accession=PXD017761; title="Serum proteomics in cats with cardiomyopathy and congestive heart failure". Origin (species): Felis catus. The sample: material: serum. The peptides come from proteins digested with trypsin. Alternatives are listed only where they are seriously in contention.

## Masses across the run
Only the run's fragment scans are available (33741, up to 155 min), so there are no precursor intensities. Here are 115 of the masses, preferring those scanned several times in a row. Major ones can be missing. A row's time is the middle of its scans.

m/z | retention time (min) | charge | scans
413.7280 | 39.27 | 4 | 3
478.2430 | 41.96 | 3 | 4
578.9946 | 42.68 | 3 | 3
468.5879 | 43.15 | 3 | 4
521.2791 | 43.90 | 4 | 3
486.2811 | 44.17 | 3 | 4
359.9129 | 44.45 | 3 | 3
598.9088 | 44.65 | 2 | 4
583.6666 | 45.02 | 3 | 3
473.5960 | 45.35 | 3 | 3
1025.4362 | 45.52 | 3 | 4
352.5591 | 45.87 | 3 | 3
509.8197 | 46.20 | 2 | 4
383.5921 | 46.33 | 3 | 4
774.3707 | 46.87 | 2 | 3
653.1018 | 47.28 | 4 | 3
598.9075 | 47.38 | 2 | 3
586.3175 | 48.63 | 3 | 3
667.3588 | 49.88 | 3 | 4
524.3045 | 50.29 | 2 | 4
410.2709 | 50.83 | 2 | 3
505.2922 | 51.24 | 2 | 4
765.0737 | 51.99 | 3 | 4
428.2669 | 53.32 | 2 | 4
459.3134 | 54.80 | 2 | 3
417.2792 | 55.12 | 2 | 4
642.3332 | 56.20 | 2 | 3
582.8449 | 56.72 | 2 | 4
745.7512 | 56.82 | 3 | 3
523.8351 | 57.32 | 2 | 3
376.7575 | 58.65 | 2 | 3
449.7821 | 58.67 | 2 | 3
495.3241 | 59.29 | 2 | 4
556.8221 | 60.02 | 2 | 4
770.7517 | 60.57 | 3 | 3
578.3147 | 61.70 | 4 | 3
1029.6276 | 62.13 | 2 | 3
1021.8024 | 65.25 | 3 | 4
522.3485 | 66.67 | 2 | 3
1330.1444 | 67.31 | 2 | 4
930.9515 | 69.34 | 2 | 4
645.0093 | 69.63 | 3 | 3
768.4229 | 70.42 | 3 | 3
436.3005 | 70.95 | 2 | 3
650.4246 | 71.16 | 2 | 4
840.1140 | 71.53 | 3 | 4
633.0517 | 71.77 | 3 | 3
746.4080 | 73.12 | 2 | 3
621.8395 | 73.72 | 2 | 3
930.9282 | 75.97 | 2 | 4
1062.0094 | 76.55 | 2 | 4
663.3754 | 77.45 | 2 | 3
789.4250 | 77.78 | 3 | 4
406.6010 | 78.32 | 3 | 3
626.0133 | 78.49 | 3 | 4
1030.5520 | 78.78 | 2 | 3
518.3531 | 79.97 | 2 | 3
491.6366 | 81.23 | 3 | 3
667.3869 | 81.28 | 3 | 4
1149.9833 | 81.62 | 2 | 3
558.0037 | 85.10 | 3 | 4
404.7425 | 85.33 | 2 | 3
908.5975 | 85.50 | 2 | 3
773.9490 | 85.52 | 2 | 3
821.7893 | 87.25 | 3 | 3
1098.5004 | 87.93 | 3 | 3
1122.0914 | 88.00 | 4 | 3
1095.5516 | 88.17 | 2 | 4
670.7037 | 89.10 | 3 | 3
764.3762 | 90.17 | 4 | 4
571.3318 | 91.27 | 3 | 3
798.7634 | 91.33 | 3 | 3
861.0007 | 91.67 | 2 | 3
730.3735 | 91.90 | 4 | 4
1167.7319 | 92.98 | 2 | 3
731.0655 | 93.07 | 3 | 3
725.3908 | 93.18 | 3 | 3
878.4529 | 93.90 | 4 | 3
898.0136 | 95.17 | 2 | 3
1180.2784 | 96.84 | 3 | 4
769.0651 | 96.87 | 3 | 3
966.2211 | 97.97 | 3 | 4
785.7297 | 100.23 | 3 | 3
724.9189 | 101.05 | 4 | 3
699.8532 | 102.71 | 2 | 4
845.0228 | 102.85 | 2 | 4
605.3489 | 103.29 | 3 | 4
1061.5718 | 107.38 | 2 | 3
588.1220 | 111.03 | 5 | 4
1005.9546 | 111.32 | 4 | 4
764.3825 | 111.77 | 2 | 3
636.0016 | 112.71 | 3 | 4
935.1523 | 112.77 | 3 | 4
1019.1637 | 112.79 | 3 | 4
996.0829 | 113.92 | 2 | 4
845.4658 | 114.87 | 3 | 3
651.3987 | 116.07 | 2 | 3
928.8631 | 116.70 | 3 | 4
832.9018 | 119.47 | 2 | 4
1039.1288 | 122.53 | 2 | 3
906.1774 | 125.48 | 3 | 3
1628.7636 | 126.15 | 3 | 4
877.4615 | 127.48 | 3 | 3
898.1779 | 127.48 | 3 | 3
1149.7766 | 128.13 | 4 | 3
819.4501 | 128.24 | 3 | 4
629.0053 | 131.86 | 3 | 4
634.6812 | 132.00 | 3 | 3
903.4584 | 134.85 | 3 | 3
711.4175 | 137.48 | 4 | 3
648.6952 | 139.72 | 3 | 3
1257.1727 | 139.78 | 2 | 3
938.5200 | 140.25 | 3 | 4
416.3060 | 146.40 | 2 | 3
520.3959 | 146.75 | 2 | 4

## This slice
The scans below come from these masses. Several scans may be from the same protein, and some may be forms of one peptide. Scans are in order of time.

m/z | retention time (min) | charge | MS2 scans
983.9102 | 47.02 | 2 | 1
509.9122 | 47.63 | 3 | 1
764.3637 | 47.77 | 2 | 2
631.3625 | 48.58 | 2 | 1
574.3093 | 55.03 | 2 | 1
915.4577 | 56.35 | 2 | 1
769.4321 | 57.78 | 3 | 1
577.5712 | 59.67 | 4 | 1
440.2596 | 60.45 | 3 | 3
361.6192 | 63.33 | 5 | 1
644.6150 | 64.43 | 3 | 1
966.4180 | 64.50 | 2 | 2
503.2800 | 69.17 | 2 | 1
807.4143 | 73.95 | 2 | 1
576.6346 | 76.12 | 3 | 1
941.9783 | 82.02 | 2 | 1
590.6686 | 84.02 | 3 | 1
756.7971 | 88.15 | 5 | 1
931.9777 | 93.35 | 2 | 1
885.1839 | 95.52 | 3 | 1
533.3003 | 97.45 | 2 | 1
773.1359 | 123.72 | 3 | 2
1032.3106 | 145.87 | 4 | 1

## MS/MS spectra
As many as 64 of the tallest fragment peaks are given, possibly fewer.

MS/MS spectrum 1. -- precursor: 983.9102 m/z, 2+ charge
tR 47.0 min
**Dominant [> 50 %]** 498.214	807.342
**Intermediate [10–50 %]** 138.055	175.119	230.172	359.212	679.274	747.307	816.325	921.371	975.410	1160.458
Match: [TMT6plex]-EC[Carbamidomethyl]C[Carbamidomethyl]HTENPPDC[Carbamidomethyl]YR
ID confidence: very strong, 99%
Source protein: Albumin domain-containing protein (AFM, A0ABI7XHI1)
Labelled peaks: y_1 = 175.12, intact tag = 230.17, b_1 = 359.21, y_3 = 498.21, b_3 = 679.27, y_6 = 807.34, b_4 = 816.33, y_7 = 921.37, parent-NH3++ = 975.41, b_7 = 1160.46

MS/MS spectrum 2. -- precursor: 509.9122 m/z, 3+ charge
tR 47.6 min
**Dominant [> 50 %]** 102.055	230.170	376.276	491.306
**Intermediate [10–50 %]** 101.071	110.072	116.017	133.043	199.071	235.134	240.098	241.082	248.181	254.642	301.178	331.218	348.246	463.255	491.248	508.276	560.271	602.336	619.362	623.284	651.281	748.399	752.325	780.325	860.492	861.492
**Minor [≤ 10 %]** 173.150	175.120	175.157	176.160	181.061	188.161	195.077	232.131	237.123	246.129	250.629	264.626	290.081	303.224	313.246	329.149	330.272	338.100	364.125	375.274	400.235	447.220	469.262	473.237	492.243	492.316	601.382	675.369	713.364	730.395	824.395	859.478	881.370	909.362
Match: [TMT6plex]-TC[Carbamidomethyl]C[Carbamidomethyl]EEQDK[TMT6plex]
ID confidence: very strong, 99%
Source protein: Albumin domain-containing protein (AFM, A0ABI7XHI1)
Labelled peaks: imm(Q) = 101.07, imm(E) = 102.06, imm(C(cam)) = 133.04, intact tag = 230.17, y_3-H2O++ = 301.18, a_1 = 303.22, b_1 = 331.22, y_1 = 376.28, a_2 = 463.26, b_2-H2O = 473.24, b_2 = 491.25, y_2 = 491.31, y_3-NH3 = 602.34, y_3 = 619.36, a_3 = 623.28, b_3 = 651.28, y_4-H2O = 730.40, y_4 = 748.40, a_4 = 752.33, b_4 = 780.33, a_5 = 881.37, b_5 = 909.36

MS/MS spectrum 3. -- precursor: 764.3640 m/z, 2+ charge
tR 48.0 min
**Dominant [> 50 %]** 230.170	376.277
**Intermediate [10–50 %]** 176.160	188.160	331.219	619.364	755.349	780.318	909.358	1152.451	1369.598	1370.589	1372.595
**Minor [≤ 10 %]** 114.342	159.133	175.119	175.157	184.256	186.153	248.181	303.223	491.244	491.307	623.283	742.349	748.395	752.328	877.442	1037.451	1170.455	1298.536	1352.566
The same neutral mass as scan 2, at another charge and at about the same time. Recurring here: that scan's b_1, b_2, b_4, b_5, y_1, y_2, y_3 and y_4.
Match: [TMT6plex]-TC[Carbamidomethyl]C[Carbamidomethyl]EEQDK[TMT6plex]
ID confidence: very strong, 99%
Source protein: Albumin domain-containing protein (AFM, A0ABI7XHI1)
Labelled peaks: intact tag = 230.17, a_1 = 303.22, b_1 = 331.22, y_1 = 376.28, b_2 = 491.24, y_2 = 491.31, y_3 = 619.36, a_3 = 623.28, y_4 = 748.40, a_4 = 752.33, parent-H2O++ = 755.35, b_4 = 780.32, y_5 = 877.44, b_5 = 909.36, b_7 = 1152.45

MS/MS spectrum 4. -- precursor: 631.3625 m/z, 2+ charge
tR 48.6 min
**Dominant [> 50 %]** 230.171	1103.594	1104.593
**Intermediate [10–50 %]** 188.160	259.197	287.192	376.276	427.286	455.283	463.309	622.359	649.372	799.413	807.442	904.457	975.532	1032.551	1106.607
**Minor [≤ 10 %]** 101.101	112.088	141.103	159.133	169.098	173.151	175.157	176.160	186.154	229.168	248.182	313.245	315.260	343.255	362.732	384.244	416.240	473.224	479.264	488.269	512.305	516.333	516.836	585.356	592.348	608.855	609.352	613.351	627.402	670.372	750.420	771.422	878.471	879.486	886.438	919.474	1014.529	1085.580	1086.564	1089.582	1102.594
Match: [TMT6plex]-GPAGTGESK[TMT6plex]
ID confidence: very strong, 99%
Source protein: Transthyretin (TTR, M3WEV9)
Labelled peaks: intact tag = 230.17, a_1 = 259.20, b_1 = 287.19, y_1 = 376.28, b_2 = 384.24, a_3 = 427.29, b_3 = 455.28, y_2 = 463.31, y_8-H2O++ = 479.26, y_8++ = 488.27, b_4 = 512.31, a_5 = 585.36, y_3 = 592.35, b_5 = 613.35, parent-H2O++ = 622.36, y_4 = 649.37, b_6 = 670.37, y_5 = 750.42, a_7 = 771.42, b_7 = 799.41, y_6 = 807.44, y_7 = 878.47, y_8 = 975.53

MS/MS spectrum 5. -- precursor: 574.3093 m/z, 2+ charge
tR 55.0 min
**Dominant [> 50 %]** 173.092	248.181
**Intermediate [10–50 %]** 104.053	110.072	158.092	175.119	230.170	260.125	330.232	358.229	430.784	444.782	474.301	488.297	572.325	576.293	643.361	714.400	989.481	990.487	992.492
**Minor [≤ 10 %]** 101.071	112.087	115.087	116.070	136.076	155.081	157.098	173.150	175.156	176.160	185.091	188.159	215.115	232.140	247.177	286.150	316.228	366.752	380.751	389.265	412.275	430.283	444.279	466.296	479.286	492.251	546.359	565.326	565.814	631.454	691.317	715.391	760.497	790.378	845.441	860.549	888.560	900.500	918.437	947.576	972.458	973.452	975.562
Match: [TMT6plex]-QVDAAMAGR
ID confidence: very strong, 99%
Source protein: SMB domain-containing protein (VTN, A0ABI8A335)
Labelled peaks: imm(Q) = 101.07, imm(M) = 104.05, imm(R-NH3) = 112.09, y_1-NH3 = 158.09, y_1 = 175.12, y_2-NH3 = 215.12, intact tag = 230.17, y_2 = 232.14, y_3-NH3 = 286.15, a_1 = 330.23, b_1 = 358.23, b_3 = 572.33, y_6 = 576.29, b_4 = 643.36, y_7 = 691.32, b_5 = 714.40, b_6 = 845.44

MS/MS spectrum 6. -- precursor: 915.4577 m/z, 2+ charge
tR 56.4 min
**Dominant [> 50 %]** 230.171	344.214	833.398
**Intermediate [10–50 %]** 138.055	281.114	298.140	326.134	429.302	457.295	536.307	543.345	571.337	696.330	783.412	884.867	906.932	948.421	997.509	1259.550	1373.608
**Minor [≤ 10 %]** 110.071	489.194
Match: [TMT6plex]-NINPDVDHC[Carbamidomethyl]C[Carbamidomethyl]K[TMT6plex]
ID confidence: very strong, 99%
Source protein: Albumin domain-containing protein (AFM, A0ABI7XHI1)
Labelled peaks: imm(H) = 110.07, intact tag = 230.17, b_1 = 344.21, a_2 = 429.30, b_2 = 457.30, y_2 = 536.31, a_3 = 543.35, b_3 = 571.34, y_3 = 696.33, b_5 = 783.41, y_4 = 833.40, parent-NH3++ = 906.93, y_5 = 948.42, b_7 = 997.51, y_8 = 1259.55, y_9 = 1373.61

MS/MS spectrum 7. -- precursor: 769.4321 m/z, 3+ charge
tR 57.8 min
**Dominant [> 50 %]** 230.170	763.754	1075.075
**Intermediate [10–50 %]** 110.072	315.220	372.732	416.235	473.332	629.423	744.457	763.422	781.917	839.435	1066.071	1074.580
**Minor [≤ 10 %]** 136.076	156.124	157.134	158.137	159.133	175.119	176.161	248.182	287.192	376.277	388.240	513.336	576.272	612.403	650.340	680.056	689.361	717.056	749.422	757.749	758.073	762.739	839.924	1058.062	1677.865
Match: [TMT6plex]-GEC[Carbamidomethyl]IISSNK[TMT6plex]DDRPK[TMT6plex]
ID confidence: very strong, 99%
Source protein: Albumin domain-containing protein (AFM, A0ABI7XHI1)
Labelled peaks: intact tag = 230.17, b_1 = 287.19, y_3++ = 315.22, y_4++ = 372.73, y_1 = 376.28, a_2 = 388.24, b_2 = 416.24, y_2 = 473.33, b_3 = 576.27, y_3-NH3 = 612.40, y_3 = 629.42, b_4 = 689.36, y_4 = 744.46, parent-H2O+++ = 763.42, parent-NH3+++ = 763.75, b_10++ = 781.92, b_11++ = 839.44, b_11 = 1677.87

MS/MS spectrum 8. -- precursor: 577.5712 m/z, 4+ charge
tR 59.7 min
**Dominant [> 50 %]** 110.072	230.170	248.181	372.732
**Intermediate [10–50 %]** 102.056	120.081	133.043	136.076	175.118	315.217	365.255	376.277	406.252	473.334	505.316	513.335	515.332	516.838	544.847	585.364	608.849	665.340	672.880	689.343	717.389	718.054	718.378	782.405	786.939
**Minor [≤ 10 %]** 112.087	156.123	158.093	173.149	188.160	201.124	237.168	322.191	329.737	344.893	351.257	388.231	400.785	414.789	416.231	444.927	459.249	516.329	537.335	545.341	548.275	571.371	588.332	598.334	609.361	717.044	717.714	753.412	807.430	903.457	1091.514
Against scan 7, this peptide measures about 0.98 Da heavier. Recurring here: scan 7's b_2, y_1, y_2, y_3++ and y_4++. Shifted by that mass, divided by the ion's charge: scan 7's b_10++ to 782.41.
Match: [TMT6plex]-GEC[Carbamidomethyl]IISSN[Deamidated]K[TMT6plex]DDRPK[TMT6plex]
ID confidence: strong, 90%
Source protein: Albumin domain-containing protein (AFM, A0ABI7XHI1)
Labelled peaks: imm(E) = 102.06, imm(R-NH3) = 112.09, imm(C(cam)) = 133.04, intact tag = 230.17, y_2++ = 237.17, y_3++ = 315.22, y_4++ = 372.73, y_1 = 376.28, y_6+++ = 406.25, b_2 = 416.23, y_2 = 473.33, a_3 = 548.28, b_4 = 689.34, y_9++ = 753.41, b_10++ = 782.41, b_8 = 1091.51

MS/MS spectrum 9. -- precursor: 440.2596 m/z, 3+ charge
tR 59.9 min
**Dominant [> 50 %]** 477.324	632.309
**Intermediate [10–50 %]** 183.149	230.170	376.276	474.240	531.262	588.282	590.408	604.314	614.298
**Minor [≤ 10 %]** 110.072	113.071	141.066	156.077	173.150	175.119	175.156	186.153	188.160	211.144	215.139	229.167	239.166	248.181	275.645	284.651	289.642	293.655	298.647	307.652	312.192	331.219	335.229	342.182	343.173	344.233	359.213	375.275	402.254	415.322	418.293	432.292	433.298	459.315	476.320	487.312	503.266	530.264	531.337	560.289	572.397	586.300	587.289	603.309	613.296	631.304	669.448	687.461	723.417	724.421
Match: [TMT6plex]-EDGTPITK[TMT6plex]
ID confidence: very strong, 99%
Source protein: Ig lambda variable (A0A291NH92)
Labelled peaks: internal-PI-CO = 183.15, internal-PI = 211.14, internal-IT = 215.14, intact tag = 230.17, y_2++ = 239.17, internal-TPI = 312.19, a_1 = 331.22, y_4-H2O++ = 335.23, y_4++ = 344.23, b_1 = 359.21, y_1 = 376.28, y_2-H2O = 459.32, b_2 = 474.24, y_2 = 477.32, a_3 = 503.27, b_3 = 531.26, y_3-H2O = 572.40, y_3 = 590.41, a_4 = 604.31, b_4-H2O = 614.30, b_4 = 632.31, y_4-H2O = 669.45, y_4 = 687.46

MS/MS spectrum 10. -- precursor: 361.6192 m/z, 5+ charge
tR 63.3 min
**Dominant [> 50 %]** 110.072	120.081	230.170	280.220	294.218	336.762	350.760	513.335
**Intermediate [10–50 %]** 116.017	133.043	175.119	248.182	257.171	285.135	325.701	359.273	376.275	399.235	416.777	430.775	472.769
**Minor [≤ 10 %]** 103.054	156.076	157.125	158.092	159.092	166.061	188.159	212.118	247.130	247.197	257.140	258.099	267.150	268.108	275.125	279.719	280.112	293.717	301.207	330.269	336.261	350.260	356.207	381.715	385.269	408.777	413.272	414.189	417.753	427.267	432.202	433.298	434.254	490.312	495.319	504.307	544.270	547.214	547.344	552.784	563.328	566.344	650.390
Match: [TMT6plex]-K[TMT6plex]LC[Carbamidomethyl]FFHHK[TMT6plex]
ID confidence: very strong, 99%
Source protein: Albumin domain-containing protein (AFM, A0ABI7XHI1)
Labelled peaks: imm(H) = 110.07, imm(F) = 120.08, imm(C(cam)) = 133.04, intact tag = 230.17, internal-HH-CO = 247.13, internal-FH-CO = 257.14, y_2++ = 257.17, internal-HH = 275.13, internal-FH = 285.14, b_1++ = 294.22, y_3++ = 325.70, b_2++ = 350.76, y_1 = 376.28, y_4++ = 399.24, b_3++ = 430.78, internal-FFH = 432.20, y_5++ = 472.77, b_4++ = 504.31, y_2 = 513.34, y_6-NH3++ = 544.27, y_6++ = 552.78, y_3 = 650.39

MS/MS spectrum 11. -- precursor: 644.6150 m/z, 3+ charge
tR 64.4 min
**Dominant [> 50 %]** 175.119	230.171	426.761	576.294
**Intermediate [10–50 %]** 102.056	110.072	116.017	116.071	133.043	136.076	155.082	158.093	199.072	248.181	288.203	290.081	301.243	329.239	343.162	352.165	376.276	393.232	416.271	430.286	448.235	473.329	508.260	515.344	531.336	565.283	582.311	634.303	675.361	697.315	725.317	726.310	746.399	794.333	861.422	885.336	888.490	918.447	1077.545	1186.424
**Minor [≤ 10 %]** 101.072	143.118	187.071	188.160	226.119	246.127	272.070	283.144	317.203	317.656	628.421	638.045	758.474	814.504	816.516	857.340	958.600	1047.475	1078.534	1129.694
Match: [TMT6plex]-YDGC[Carbamidomethyl]C[Carbamidomethyl]EGDAVQC[Carbamidomethyl]IR
ID confidence: very strong, 99%
Source protein: Albumin domain-containing protein (AFM, A0ABI7XHI1)
Labelled peaks: imm(Q) = 101.07, imm(E) = 102.06, imm(C(cam)) = 133.04, imm(Y) = 136.08, y_1-NH3 = 158.09, y_1 = 175.12, intact tag = 230.17, y_2 = 288.20, internal-GDAV = 343.16, b_1 = 393.23, y_3 = 448.24, b_2 = 508.26, b_3 = 565.28, y_4 = 576.29, y_5 = 675.36, a_4 = 697.32, b_4 = 725.32, y_6 = 746.40, y_7 = 861.42, b_5 = 885.34, y_8 = 918.45, y_9 = 1047.48, b_8 = 1186.42

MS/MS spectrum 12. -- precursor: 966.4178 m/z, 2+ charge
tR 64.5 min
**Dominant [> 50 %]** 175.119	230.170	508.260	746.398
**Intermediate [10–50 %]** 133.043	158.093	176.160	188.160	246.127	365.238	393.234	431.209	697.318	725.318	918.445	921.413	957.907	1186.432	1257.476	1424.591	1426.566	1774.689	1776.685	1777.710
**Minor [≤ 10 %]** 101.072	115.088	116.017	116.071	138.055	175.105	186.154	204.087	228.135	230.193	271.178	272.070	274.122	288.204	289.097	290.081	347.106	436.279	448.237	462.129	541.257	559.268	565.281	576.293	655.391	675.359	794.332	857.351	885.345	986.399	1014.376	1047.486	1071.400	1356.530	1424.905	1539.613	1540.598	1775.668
Same neutral mass as scan 11, in a different charge state and at about the same time. Shared peaks include scan 11's y_1, y_2, y_3, y_4, y_5, y_6, y_8 and y_9.
Match: [TMT6plex]-YDGC[Carbamidomethyl]C[Carbamidomethyl]EGDAVQC[Carbamidomethyl]IR
ID confidence: very strong, 99%
Source protein: Albumin domain-containing protein (AFM, A0ABI7XHI1)
Labelled peaks: imm(Q) = 101.07, imm(C(cam)) = 133.04, y_1-NH3 = 158.09, y_1 = 175.12, internal-VQ = 228.14, intact tag = 230.17, internal-C[Carbamidomethyl]I-CO = 246.13, y_2-NH3 = 271.18, internal-C[Carbamidomethyl]E-H2O = 272.07, internal-C[Carbamidomethyl]I = 274.12, y_2 = 288.20, internal-QC[Carbamidomethyl] = 289.10, internal-C[Carbamidomethyl]E = 290.08, a_1 = 365.24, b_1 = 393.23, y_7++ = 431.21, y_3 = 448.24, internal-C[Carbamidomethyl]EGD = 462.13, b_2 = 508.26, y_4-NH3 = 559.27, b_3 = 565.28, y_4 = 576.29, y_5 = 675.36, a_4 = 697.32, b_4 = 725.32, y_6 = 746.40, a_5 = 857.35, b_5 = 885.35, y_8 = 918.45, parent-NH3++ = 957.91, b_6 = 1014.38, y_9 = 1047.49, b_7 = 1071.40, b_8 = 1186.43, b_9 = 1257.48, b_10 = 1356.53, y_12 = 1424.59, y_13 = 1539.61

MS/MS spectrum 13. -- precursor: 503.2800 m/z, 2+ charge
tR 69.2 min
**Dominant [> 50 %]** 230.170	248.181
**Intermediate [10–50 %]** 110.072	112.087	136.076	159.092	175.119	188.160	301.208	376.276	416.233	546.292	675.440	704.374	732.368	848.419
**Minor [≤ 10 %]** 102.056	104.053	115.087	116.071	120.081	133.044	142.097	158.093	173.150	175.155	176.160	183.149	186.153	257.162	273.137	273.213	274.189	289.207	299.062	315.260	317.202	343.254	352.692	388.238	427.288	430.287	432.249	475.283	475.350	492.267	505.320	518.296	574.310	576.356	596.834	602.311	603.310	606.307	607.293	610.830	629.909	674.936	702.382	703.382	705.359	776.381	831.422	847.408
Match: unknown

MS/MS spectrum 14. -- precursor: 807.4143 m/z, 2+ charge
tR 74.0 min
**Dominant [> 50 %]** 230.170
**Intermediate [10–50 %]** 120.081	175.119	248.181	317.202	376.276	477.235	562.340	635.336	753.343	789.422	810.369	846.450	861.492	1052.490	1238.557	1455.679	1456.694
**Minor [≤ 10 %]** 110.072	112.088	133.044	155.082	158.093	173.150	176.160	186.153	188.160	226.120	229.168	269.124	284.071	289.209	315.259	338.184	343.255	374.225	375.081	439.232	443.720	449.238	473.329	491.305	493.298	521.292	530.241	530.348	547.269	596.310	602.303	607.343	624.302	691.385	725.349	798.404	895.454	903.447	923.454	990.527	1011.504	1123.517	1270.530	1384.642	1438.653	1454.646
Match: [TMT6plex]-SC[Carbamidomethyl]FEGLEADK[TMT6plex]
ID confidence: very strong, 99%
Source protein: Albumin domain-containing protein (AFM, A0ABI7XHI1)
Labelled peaks: imm(F) = 120.08, imm(C(cam)) = 133.04, intact tag = 230.17, a_1 = 289.21, b_1 = 317.20, y_1 = 376.28, a_2 = 449.24, b_2 = 477.24, y_2 = 491.31, y_3 = 562.34, a_3 = 596.31, b_3 = 624.30, y_4 = 691.39, a_4 = 725.35, b_4 = 753.34, parent-H2O++ = 798.40, b_5 = 810.37, y_6 = 861.49, a_6 = 895.45, b_6 = 923.45, y_7 = 990.53, b_7 = 1052.49, b_8 = 1123.52, b_9 = 1238.56

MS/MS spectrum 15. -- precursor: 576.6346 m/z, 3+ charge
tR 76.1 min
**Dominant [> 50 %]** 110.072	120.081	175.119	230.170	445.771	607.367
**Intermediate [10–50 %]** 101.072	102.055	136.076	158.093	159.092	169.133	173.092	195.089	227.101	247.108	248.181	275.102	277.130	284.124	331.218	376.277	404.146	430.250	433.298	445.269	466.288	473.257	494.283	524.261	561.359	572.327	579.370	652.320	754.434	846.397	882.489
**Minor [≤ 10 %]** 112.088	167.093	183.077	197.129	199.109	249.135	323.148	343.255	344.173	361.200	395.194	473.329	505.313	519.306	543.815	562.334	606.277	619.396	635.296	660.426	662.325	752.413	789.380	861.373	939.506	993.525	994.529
Match: [TMT6plex]-TYLFQGHQYWR
ID confidence: very strong, 99%
Source protein: SMB domain-containing protein (VTN, A0ABI8A335)
Labelled peaks: imm(Q) = 101.07, imm(H) = 110.07, imm(R-NH3) = 112.09, imm(F) = 120.08, imm(Y) = 136.08, y_1-NH3 = 158.09, imm(W) = 159.09, internal-GH-CO = 167.09, y_1 = 175.12, internal-GH = 195.09, intact tag = 230.17, internal-QGH = 323.15, b_1 = 331.22, y_2-NH3 = 344.17, y_2 = 361.20, y_5++ = 395.19, a_2 = 466.29, b_2 = 494.28, y_3 = 524.26, a_3 = 579.37, b_3 = 607.37, y_4-NH3 = 635.30, y_4 = 652.32, b_4 = 754.43, y_5 = 789.38, y_6 = 846.40, b_5 = 882.49, b_6 = 939.51

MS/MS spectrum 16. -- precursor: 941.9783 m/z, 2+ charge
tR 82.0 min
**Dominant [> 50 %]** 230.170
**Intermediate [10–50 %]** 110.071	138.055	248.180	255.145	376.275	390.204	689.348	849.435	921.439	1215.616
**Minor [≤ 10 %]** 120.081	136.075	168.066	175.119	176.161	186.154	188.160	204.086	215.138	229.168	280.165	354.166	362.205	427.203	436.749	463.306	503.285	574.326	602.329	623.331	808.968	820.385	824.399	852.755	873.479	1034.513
Match: [TMT6plex]-C[Carbamidomethyl]LADMTLPEC[Carbamidomethyl]SK[TMT6plex]
ID confidence: very strong, 99%
Source protein: Albumin domain-containing protein (AFM, A0ABI7XHI1)
Labelled peaks: internal-TL = 215.14, intact tag = 230.17, a_1 = 362.21, y_1 = 376.28, b_1 = 390.20, y_2 = 463.31, b_2 = 503.29, b_3 = 574.33, y_3 = 623.33, b_4 = 689.35, b_5 = 820.39, y_5 = 849.44, b_6 = 921.44, b_7 = 1034.51

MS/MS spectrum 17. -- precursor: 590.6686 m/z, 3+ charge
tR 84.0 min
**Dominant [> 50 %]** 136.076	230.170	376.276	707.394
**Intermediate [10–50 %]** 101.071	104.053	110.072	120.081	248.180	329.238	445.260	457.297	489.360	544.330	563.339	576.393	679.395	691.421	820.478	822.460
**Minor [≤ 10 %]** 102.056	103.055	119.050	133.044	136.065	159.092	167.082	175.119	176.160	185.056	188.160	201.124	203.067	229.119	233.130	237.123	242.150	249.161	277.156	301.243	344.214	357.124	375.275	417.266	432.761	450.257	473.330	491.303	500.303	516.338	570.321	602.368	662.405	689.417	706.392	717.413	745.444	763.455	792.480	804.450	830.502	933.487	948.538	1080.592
Match: [TMT6plex]-NTVYLQMDSLK[TMT6plex]
ID confidence: moderate, 75%
Labelled peaks: imm(Q) = 101.07, imm(M) = 104.05, imm(Y) = 136.08, internal-DS-H2O = 185.06, internal-TV = 201.12, internal-DS = 203.07, intact tag = 230.17, internal-LQ = 242.15, internal-YL-CO = 249.16, internal-YL = 277.16, b_1 = 344.21, y_1 = 376.28, a_2 = 417.27, b_2 = 445.26, y_2 = 489.36, a_3 = 516.34, b_3 = 544.33, y_3 = 576.39, a_4 = 679.40, y_4 = 691.42, b_4 = 707.39, a_5 = 792.48, y_5-H2O = 804.45, b_5 = 820.48, y_5 = 822.46, y_6-NH3 = 933.49, b_6 = 948.54

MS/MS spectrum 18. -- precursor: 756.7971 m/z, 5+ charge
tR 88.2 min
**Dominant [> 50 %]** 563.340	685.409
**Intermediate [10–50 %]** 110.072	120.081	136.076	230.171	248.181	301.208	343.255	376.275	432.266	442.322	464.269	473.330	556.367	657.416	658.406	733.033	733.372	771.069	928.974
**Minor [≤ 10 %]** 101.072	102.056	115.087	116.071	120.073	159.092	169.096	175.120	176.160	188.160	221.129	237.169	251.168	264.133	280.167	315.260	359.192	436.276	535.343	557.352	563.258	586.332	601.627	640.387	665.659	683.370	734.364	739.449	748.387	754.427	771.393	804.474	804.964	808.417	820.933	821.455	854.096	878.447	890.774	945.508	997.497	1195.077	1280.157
Match: [TMT6plex]-AYVPPSTFQGLFTFHTDLC[Carbamidomethyl]QAHK[TMT6plex]EELQR selected as M+1
ID confidence: strong, 90%
Source protein: Albumin domain-containing protein (AFM, A0ABI7XHI1)
Labelled peaks: imm(Q) = 101.07, imm(E) = 102.06, imm(H) = 110.07, imm(F) = 120.08, imm(Y) = 136.08, y_1 = 175.12, intact tag = 230.17, b_1 = 301.21, a_2 = 436.28, b_2 = 464.27, a_3 = 535.34, b_3 = 563.34, y_11++ = 820.93, y_12++ = 878.45, y_13++ = 928.97, b_7 = 945.51, y_14++ = 997.50, y_17++ = 1195.08, y_19++ = 1280.16

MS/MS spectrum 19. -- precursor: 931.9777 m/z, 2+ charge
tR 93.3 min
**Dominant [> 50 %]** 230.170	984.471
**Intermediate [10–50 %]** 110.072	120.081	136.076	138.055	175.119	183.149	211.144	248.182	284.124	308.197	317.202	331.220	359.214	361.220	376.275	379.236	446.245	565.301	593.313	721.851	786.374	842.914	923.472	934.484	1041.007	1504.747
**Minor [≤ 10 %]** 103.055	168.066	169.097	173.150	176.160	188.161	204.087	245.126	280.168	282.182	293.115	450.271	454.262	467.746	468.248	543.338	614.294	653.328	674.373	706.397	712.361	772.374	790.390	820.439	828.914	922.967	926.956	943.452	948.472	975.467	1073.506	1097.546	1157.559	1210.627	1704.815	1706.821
Match: [TMT6plex]-ESFLNNYIYEVSR
ID confidence: very strong, 99%
Source protein: Albumin domain-containing protein (AFM, A0ABI7XHI1)
Labelled peaks: imm(F) = 120.08, imm(Y) = 136.08, y_1 = 175.12, intact tag = 230.17, y_2-NH3 = 245.13, a_1 = 331.22, b_1 = 359.21, y_3 = 361.22, b_2 = 446.25, b_3 = 593.31, y_5 = 653.33, b_4 = 706.40, b_5 = 820.44, parent-H2O++ = 922.97, parent-NH3++ = 923.47, b_6 = 934.48, b_7 = 1097.55, y_9 = 1157.56, b_8 = 1210.63, y_12 = 1504.75

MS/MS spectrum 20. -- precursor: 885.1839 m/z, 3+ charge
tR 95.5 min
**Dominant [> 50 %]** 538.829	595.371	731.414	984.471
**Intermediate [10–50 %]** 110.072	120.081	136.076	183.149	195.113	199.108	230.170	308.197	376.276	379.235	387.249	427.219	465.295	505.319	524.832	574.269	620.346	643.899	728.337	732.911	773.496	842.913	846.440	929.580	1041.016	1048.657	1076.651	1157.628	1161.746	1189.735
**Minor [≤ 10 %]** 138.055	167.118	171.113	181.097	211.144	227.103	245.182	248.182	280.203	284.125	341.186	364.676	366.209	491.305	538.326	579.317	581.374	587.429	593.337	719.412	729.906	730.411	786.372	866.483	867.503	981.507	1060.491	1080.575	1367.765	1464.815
Match: [TMT6plex]-K[TMT6plex]ADVGFLPPLPTLDPEEK[TMT6plex]
ID confidence: very strong, 99%
Source protein: Albumin domain-containing protein (AFM, A0ABI7XHI1)
Labelled peaks: imm(F) = 120.08, internal-PP-CO = 167.12, internal-PT-CO = 171.11, internal-PT-H2O = 181.10, internal-LP-CO = 183.15, internal-PP = 195.11, internal-PT = 199.11, internal-LP = 211.14, internal-PE = 227.10, intact tag = 230.17, internal-LPP = 308.20, y_4++ = 366.21, y_1 = 376.28, b_3++ = 387.25, internal-PTLD = 427.22, b_5++ = 465.30, y_2 = 505.32, b_6++ = 538.83, y_8++ = 579.32, b_1 = 587.43, b_7++ = 595.37, b_8++ = 643.90, y_4 = 731.41, y_11++ = 732.91, b_3 = 773.50, y_5 = 846.44, b_5 = 929.58, a_6 = 1048.66, b_6 = 1076.65, y_8 = 1157.63, a_7 = 1161.75, b_7 = 1189.74, y_10 = 1367.77, y_11 = 1464.82

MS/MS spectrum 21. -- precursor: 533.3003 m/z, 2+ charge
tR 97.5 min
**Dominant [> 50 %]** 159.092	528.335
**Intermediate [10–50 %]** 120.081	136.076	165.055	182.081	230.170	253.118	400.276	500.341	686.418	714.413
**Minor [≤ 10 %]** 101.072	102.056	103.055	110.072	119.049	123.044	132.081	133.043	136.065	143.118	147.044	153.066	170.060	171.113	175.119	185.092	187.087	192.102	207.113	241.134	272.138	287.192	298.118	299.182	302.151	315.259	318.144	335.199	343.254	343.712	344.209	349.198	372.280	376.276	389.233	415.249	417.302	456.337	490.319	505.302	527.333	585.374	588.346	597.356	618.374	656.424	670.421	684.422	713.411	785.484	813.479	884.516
Match: [TMT6plex]-GLQWVAY
ID confidence: strong, 95%
Source protein: IgH variable region (A0A291NH14)
Labelled peaks: imm(Q) = 101.07, imm(Y) = 136.08, internal-VA-CO = 143.12, imm(W) = 159.09, internal-VA = 171.11, y_1 = 182.08, intact tag = 230.17, y_2 = 253.12, b_1 = 287.19, a_2 = 372.28, b_2 = 400.28, a_3 = 500.34, b_3 = 528.34, a_4 = 686.42, b_4 = 714.41, a_5 = 785.48, b_5 = 813.48, b_6 = 884.52

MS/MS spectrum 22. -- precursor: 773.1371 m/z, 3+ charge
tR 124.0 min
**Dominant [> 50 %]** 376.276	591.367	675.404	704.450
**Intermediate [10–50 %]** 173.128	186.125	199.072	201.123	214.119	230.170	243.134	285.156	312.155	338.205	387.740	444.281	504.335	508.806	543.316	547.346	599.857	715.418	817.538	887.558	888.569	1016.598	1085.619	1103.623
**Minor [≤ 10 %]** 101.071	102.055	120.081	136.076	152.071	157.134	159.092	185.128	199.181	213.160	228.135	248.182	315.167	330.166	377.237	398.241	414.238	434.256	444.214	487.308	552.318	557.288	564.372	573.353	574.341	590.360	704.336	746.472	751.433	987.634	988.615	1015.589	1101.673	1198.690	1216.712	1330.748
Match: [TMT6plex]-FGLQVLESINVAILSQK[TMT6plex]
ID confidence: very strong, 99%
Source protein: Albumin domain-containing protein (AFM, A0ABI7XHI1)
Labelled peaks: imm(Q) = 101.07, imm(E) = 102.06, imm(F) = 120.08, internal-AI-CO = 157.13, internal-SI-CO = 173.13, internal-AI = 185.13, internal-NV-CO = 186.13, internal-SI = 201.12, internal-VL = 213.16, internal-NV = 214.12, internal-QV = 228.14, intact tag = 230.17, internal-LE = 243.13, internal-NVA = 285.16, internal-LES-H2O = 312.16, internal-SIN = 315.17, internal-LES = 330.17, y_1 = 376.28, b_1 = 377.24, internal-GLQV = 398.24, b_2 = 434.26, y_2-NH3 = 487.31, y_2 = 504.34, b_3 = 547.35, y_3-H2O = 573.35, y_3-NH3 = 574.34, y_3 = 591.37, b_4 = 675.40, y_4 = 704.45, y_5 = 817.54, b_6 = 887.56, y_6 = 888.57, y_7 = 987.63, b_7 = 1016.60, b_8-H2O = 1085.62, y_8 = 1101.67, b_8 = 1103.62, b_9-H2O = 1198.69, b_9 = 1216.71, b_10 = 1330.75

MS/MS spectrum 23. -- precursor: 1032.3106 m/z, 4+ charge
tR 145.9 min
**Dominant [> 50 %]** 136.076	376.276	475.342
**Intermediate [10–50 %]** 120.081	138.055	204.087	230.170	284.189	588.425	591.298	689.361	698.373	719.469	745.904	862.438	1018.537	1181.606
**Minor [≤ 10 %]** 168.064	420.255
Match: [TMT6plex]-FIEENVGYITIIIFAQYIQEASFEEVEMLVK[TMT6plex] selected as M+2
ID confidence: weak, 60%
Source protein: Albumin domain-containing protein (AFM, A0ABI7XHI1), if the peptide is right
Labelled peaks: imm(F) = 120.08, imm(Y) = 136.08, intact tag = 230.17, y_1 = 376.28, y_2 = 475.34, y_3 = 588.43, y_4 = 719.47, b_5 = 862.44, b_7 = 1018.54, b_8 = 1181.61

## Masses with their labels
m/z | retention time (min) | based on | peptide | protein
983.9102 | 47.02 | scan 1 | [TMT6plex]-EC[Carbamidomethyl]C[Carbamidomethyl]HTENPPDC[Carbamidomethyl]YR | AFM
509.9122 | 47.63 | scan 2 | [TMT6plex]-TC[Carbamidomethyl]C[Carbamidomethyl]EEQDK[TMT6plex] | AFM
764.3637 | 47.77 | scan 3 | [TMT6plex]-TC[Carbamidomethyl]C[Carbamidomethyl]EEQDK[TMT6plex] | AFM
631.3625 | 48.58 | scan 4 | [TMT6plex]-GPAGTGESK[TMT6plex] | TTR
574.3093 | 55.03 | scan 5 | [TMT6plex]-QVDAAMAGR | VTN
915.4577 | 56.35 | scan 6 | [TMT6plex]-NINPDVDHC[Carbamidomethyl]C[Carbamidomethyl]K[TMT6plex] | AFM
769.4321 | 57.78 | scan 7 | [TMT6plex]-GEC[Carbamidomethyl]IISSNK[TMT6plex]DDRPK[TMT6plex] | AFM
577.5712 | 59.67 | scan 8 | [TMT6plex]-GEC[Carbamidomethyl]IISSN[Deamidated]K[TMT6plex]DDRPK[TMT6plex] | AFM
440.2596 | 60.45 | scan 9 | [TMT6plex]-EDGTPITK[TMT6plex] | Ig lambda variable (A0A291NH92)
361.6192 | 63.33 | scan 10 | [TMT6plex]-K[TMT6plex]LC[Carbamidomethyl]FFHHK[TMT6plex] | AFM
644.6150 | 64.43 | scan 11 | [TMT6plex]-YDGC[Carbamidomethyl]C[Carbamidomethyl]EGDAVQC[Carbamidomethyl]IR | AFM
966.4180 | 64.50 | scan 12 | [TMT6plex]-YDGC[Carbamidomethyl]C[Carbamidomethyl]EGDAVQC[Carbamidomethyl]IR | AFM
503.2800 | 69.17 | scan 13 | not assigned | -
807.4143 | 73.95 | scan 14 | [TMT6plex]-SC[Carbamidomethyl]FEGLEADK[TMT6plex] | AFM
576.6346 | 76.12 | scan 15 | [TMT6plex]-TYLFQGHQYWR | VTN
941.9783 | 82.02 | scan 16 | [TMT6plex]-C[Carbamidomethyl]LADMTLPEC[Carbamidomethyl]SK[TMT6plex] | AFM
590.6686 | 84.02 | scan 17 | [TMT6plex]-NTVYLQMDSLK[TMT6plex] (uncertain) | -
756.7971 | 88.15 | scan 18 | [TMT6plex]-AYVPPSTFQGLFTFHTDLC[Carbamidomethyl]QAHK[TMT6plex]EELQR selected as M+1 | AFM
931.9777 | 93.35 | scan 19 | [TMT6plex]-ESFLNNYIYEVSR | AFM
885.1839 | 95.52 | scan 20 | [TMT6plex]-K[TMT6plex]ADVGFLPPLPTLDPEEK[TMT6plex] | AFM
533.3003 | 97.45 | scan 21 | [TMT6plex]-GLQWVAY | IgH variable region (A0A291NH14)
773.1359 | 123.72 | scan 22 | [TMT6plex]-FGLQVLESINVAILSQK[TMT6plex] | AFM
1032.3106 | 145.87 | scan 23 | [TMT6plex]-FIEENVGYITIIIFAQYIQEASFEEVEMLVK[TMT6plex] selected as M+2 (uncertain) | AFM, if the peptide is right

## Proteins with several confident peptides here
- Scans 1, 2, 3, 6, 7, 8, 10, 11, 12, 14, 16, 18, 19, 20 and 22: 12 peptides of Albumin domain-containing protein (AFM, A0ABI7XHI1). These scans cover residues 77-88, 122-147, 156-168, 191-198, 230-246, 266-279, 311-324, 383-395, 490-500 and 508-545 of its 601 residues. Scan 23 may belong here too.
- Scans 5 and 15: 2 peptides of SMB domain-containing protein (VTN, A0ABI8A335). These scans cover residues 210-220 and 336-344 of its 468 residues.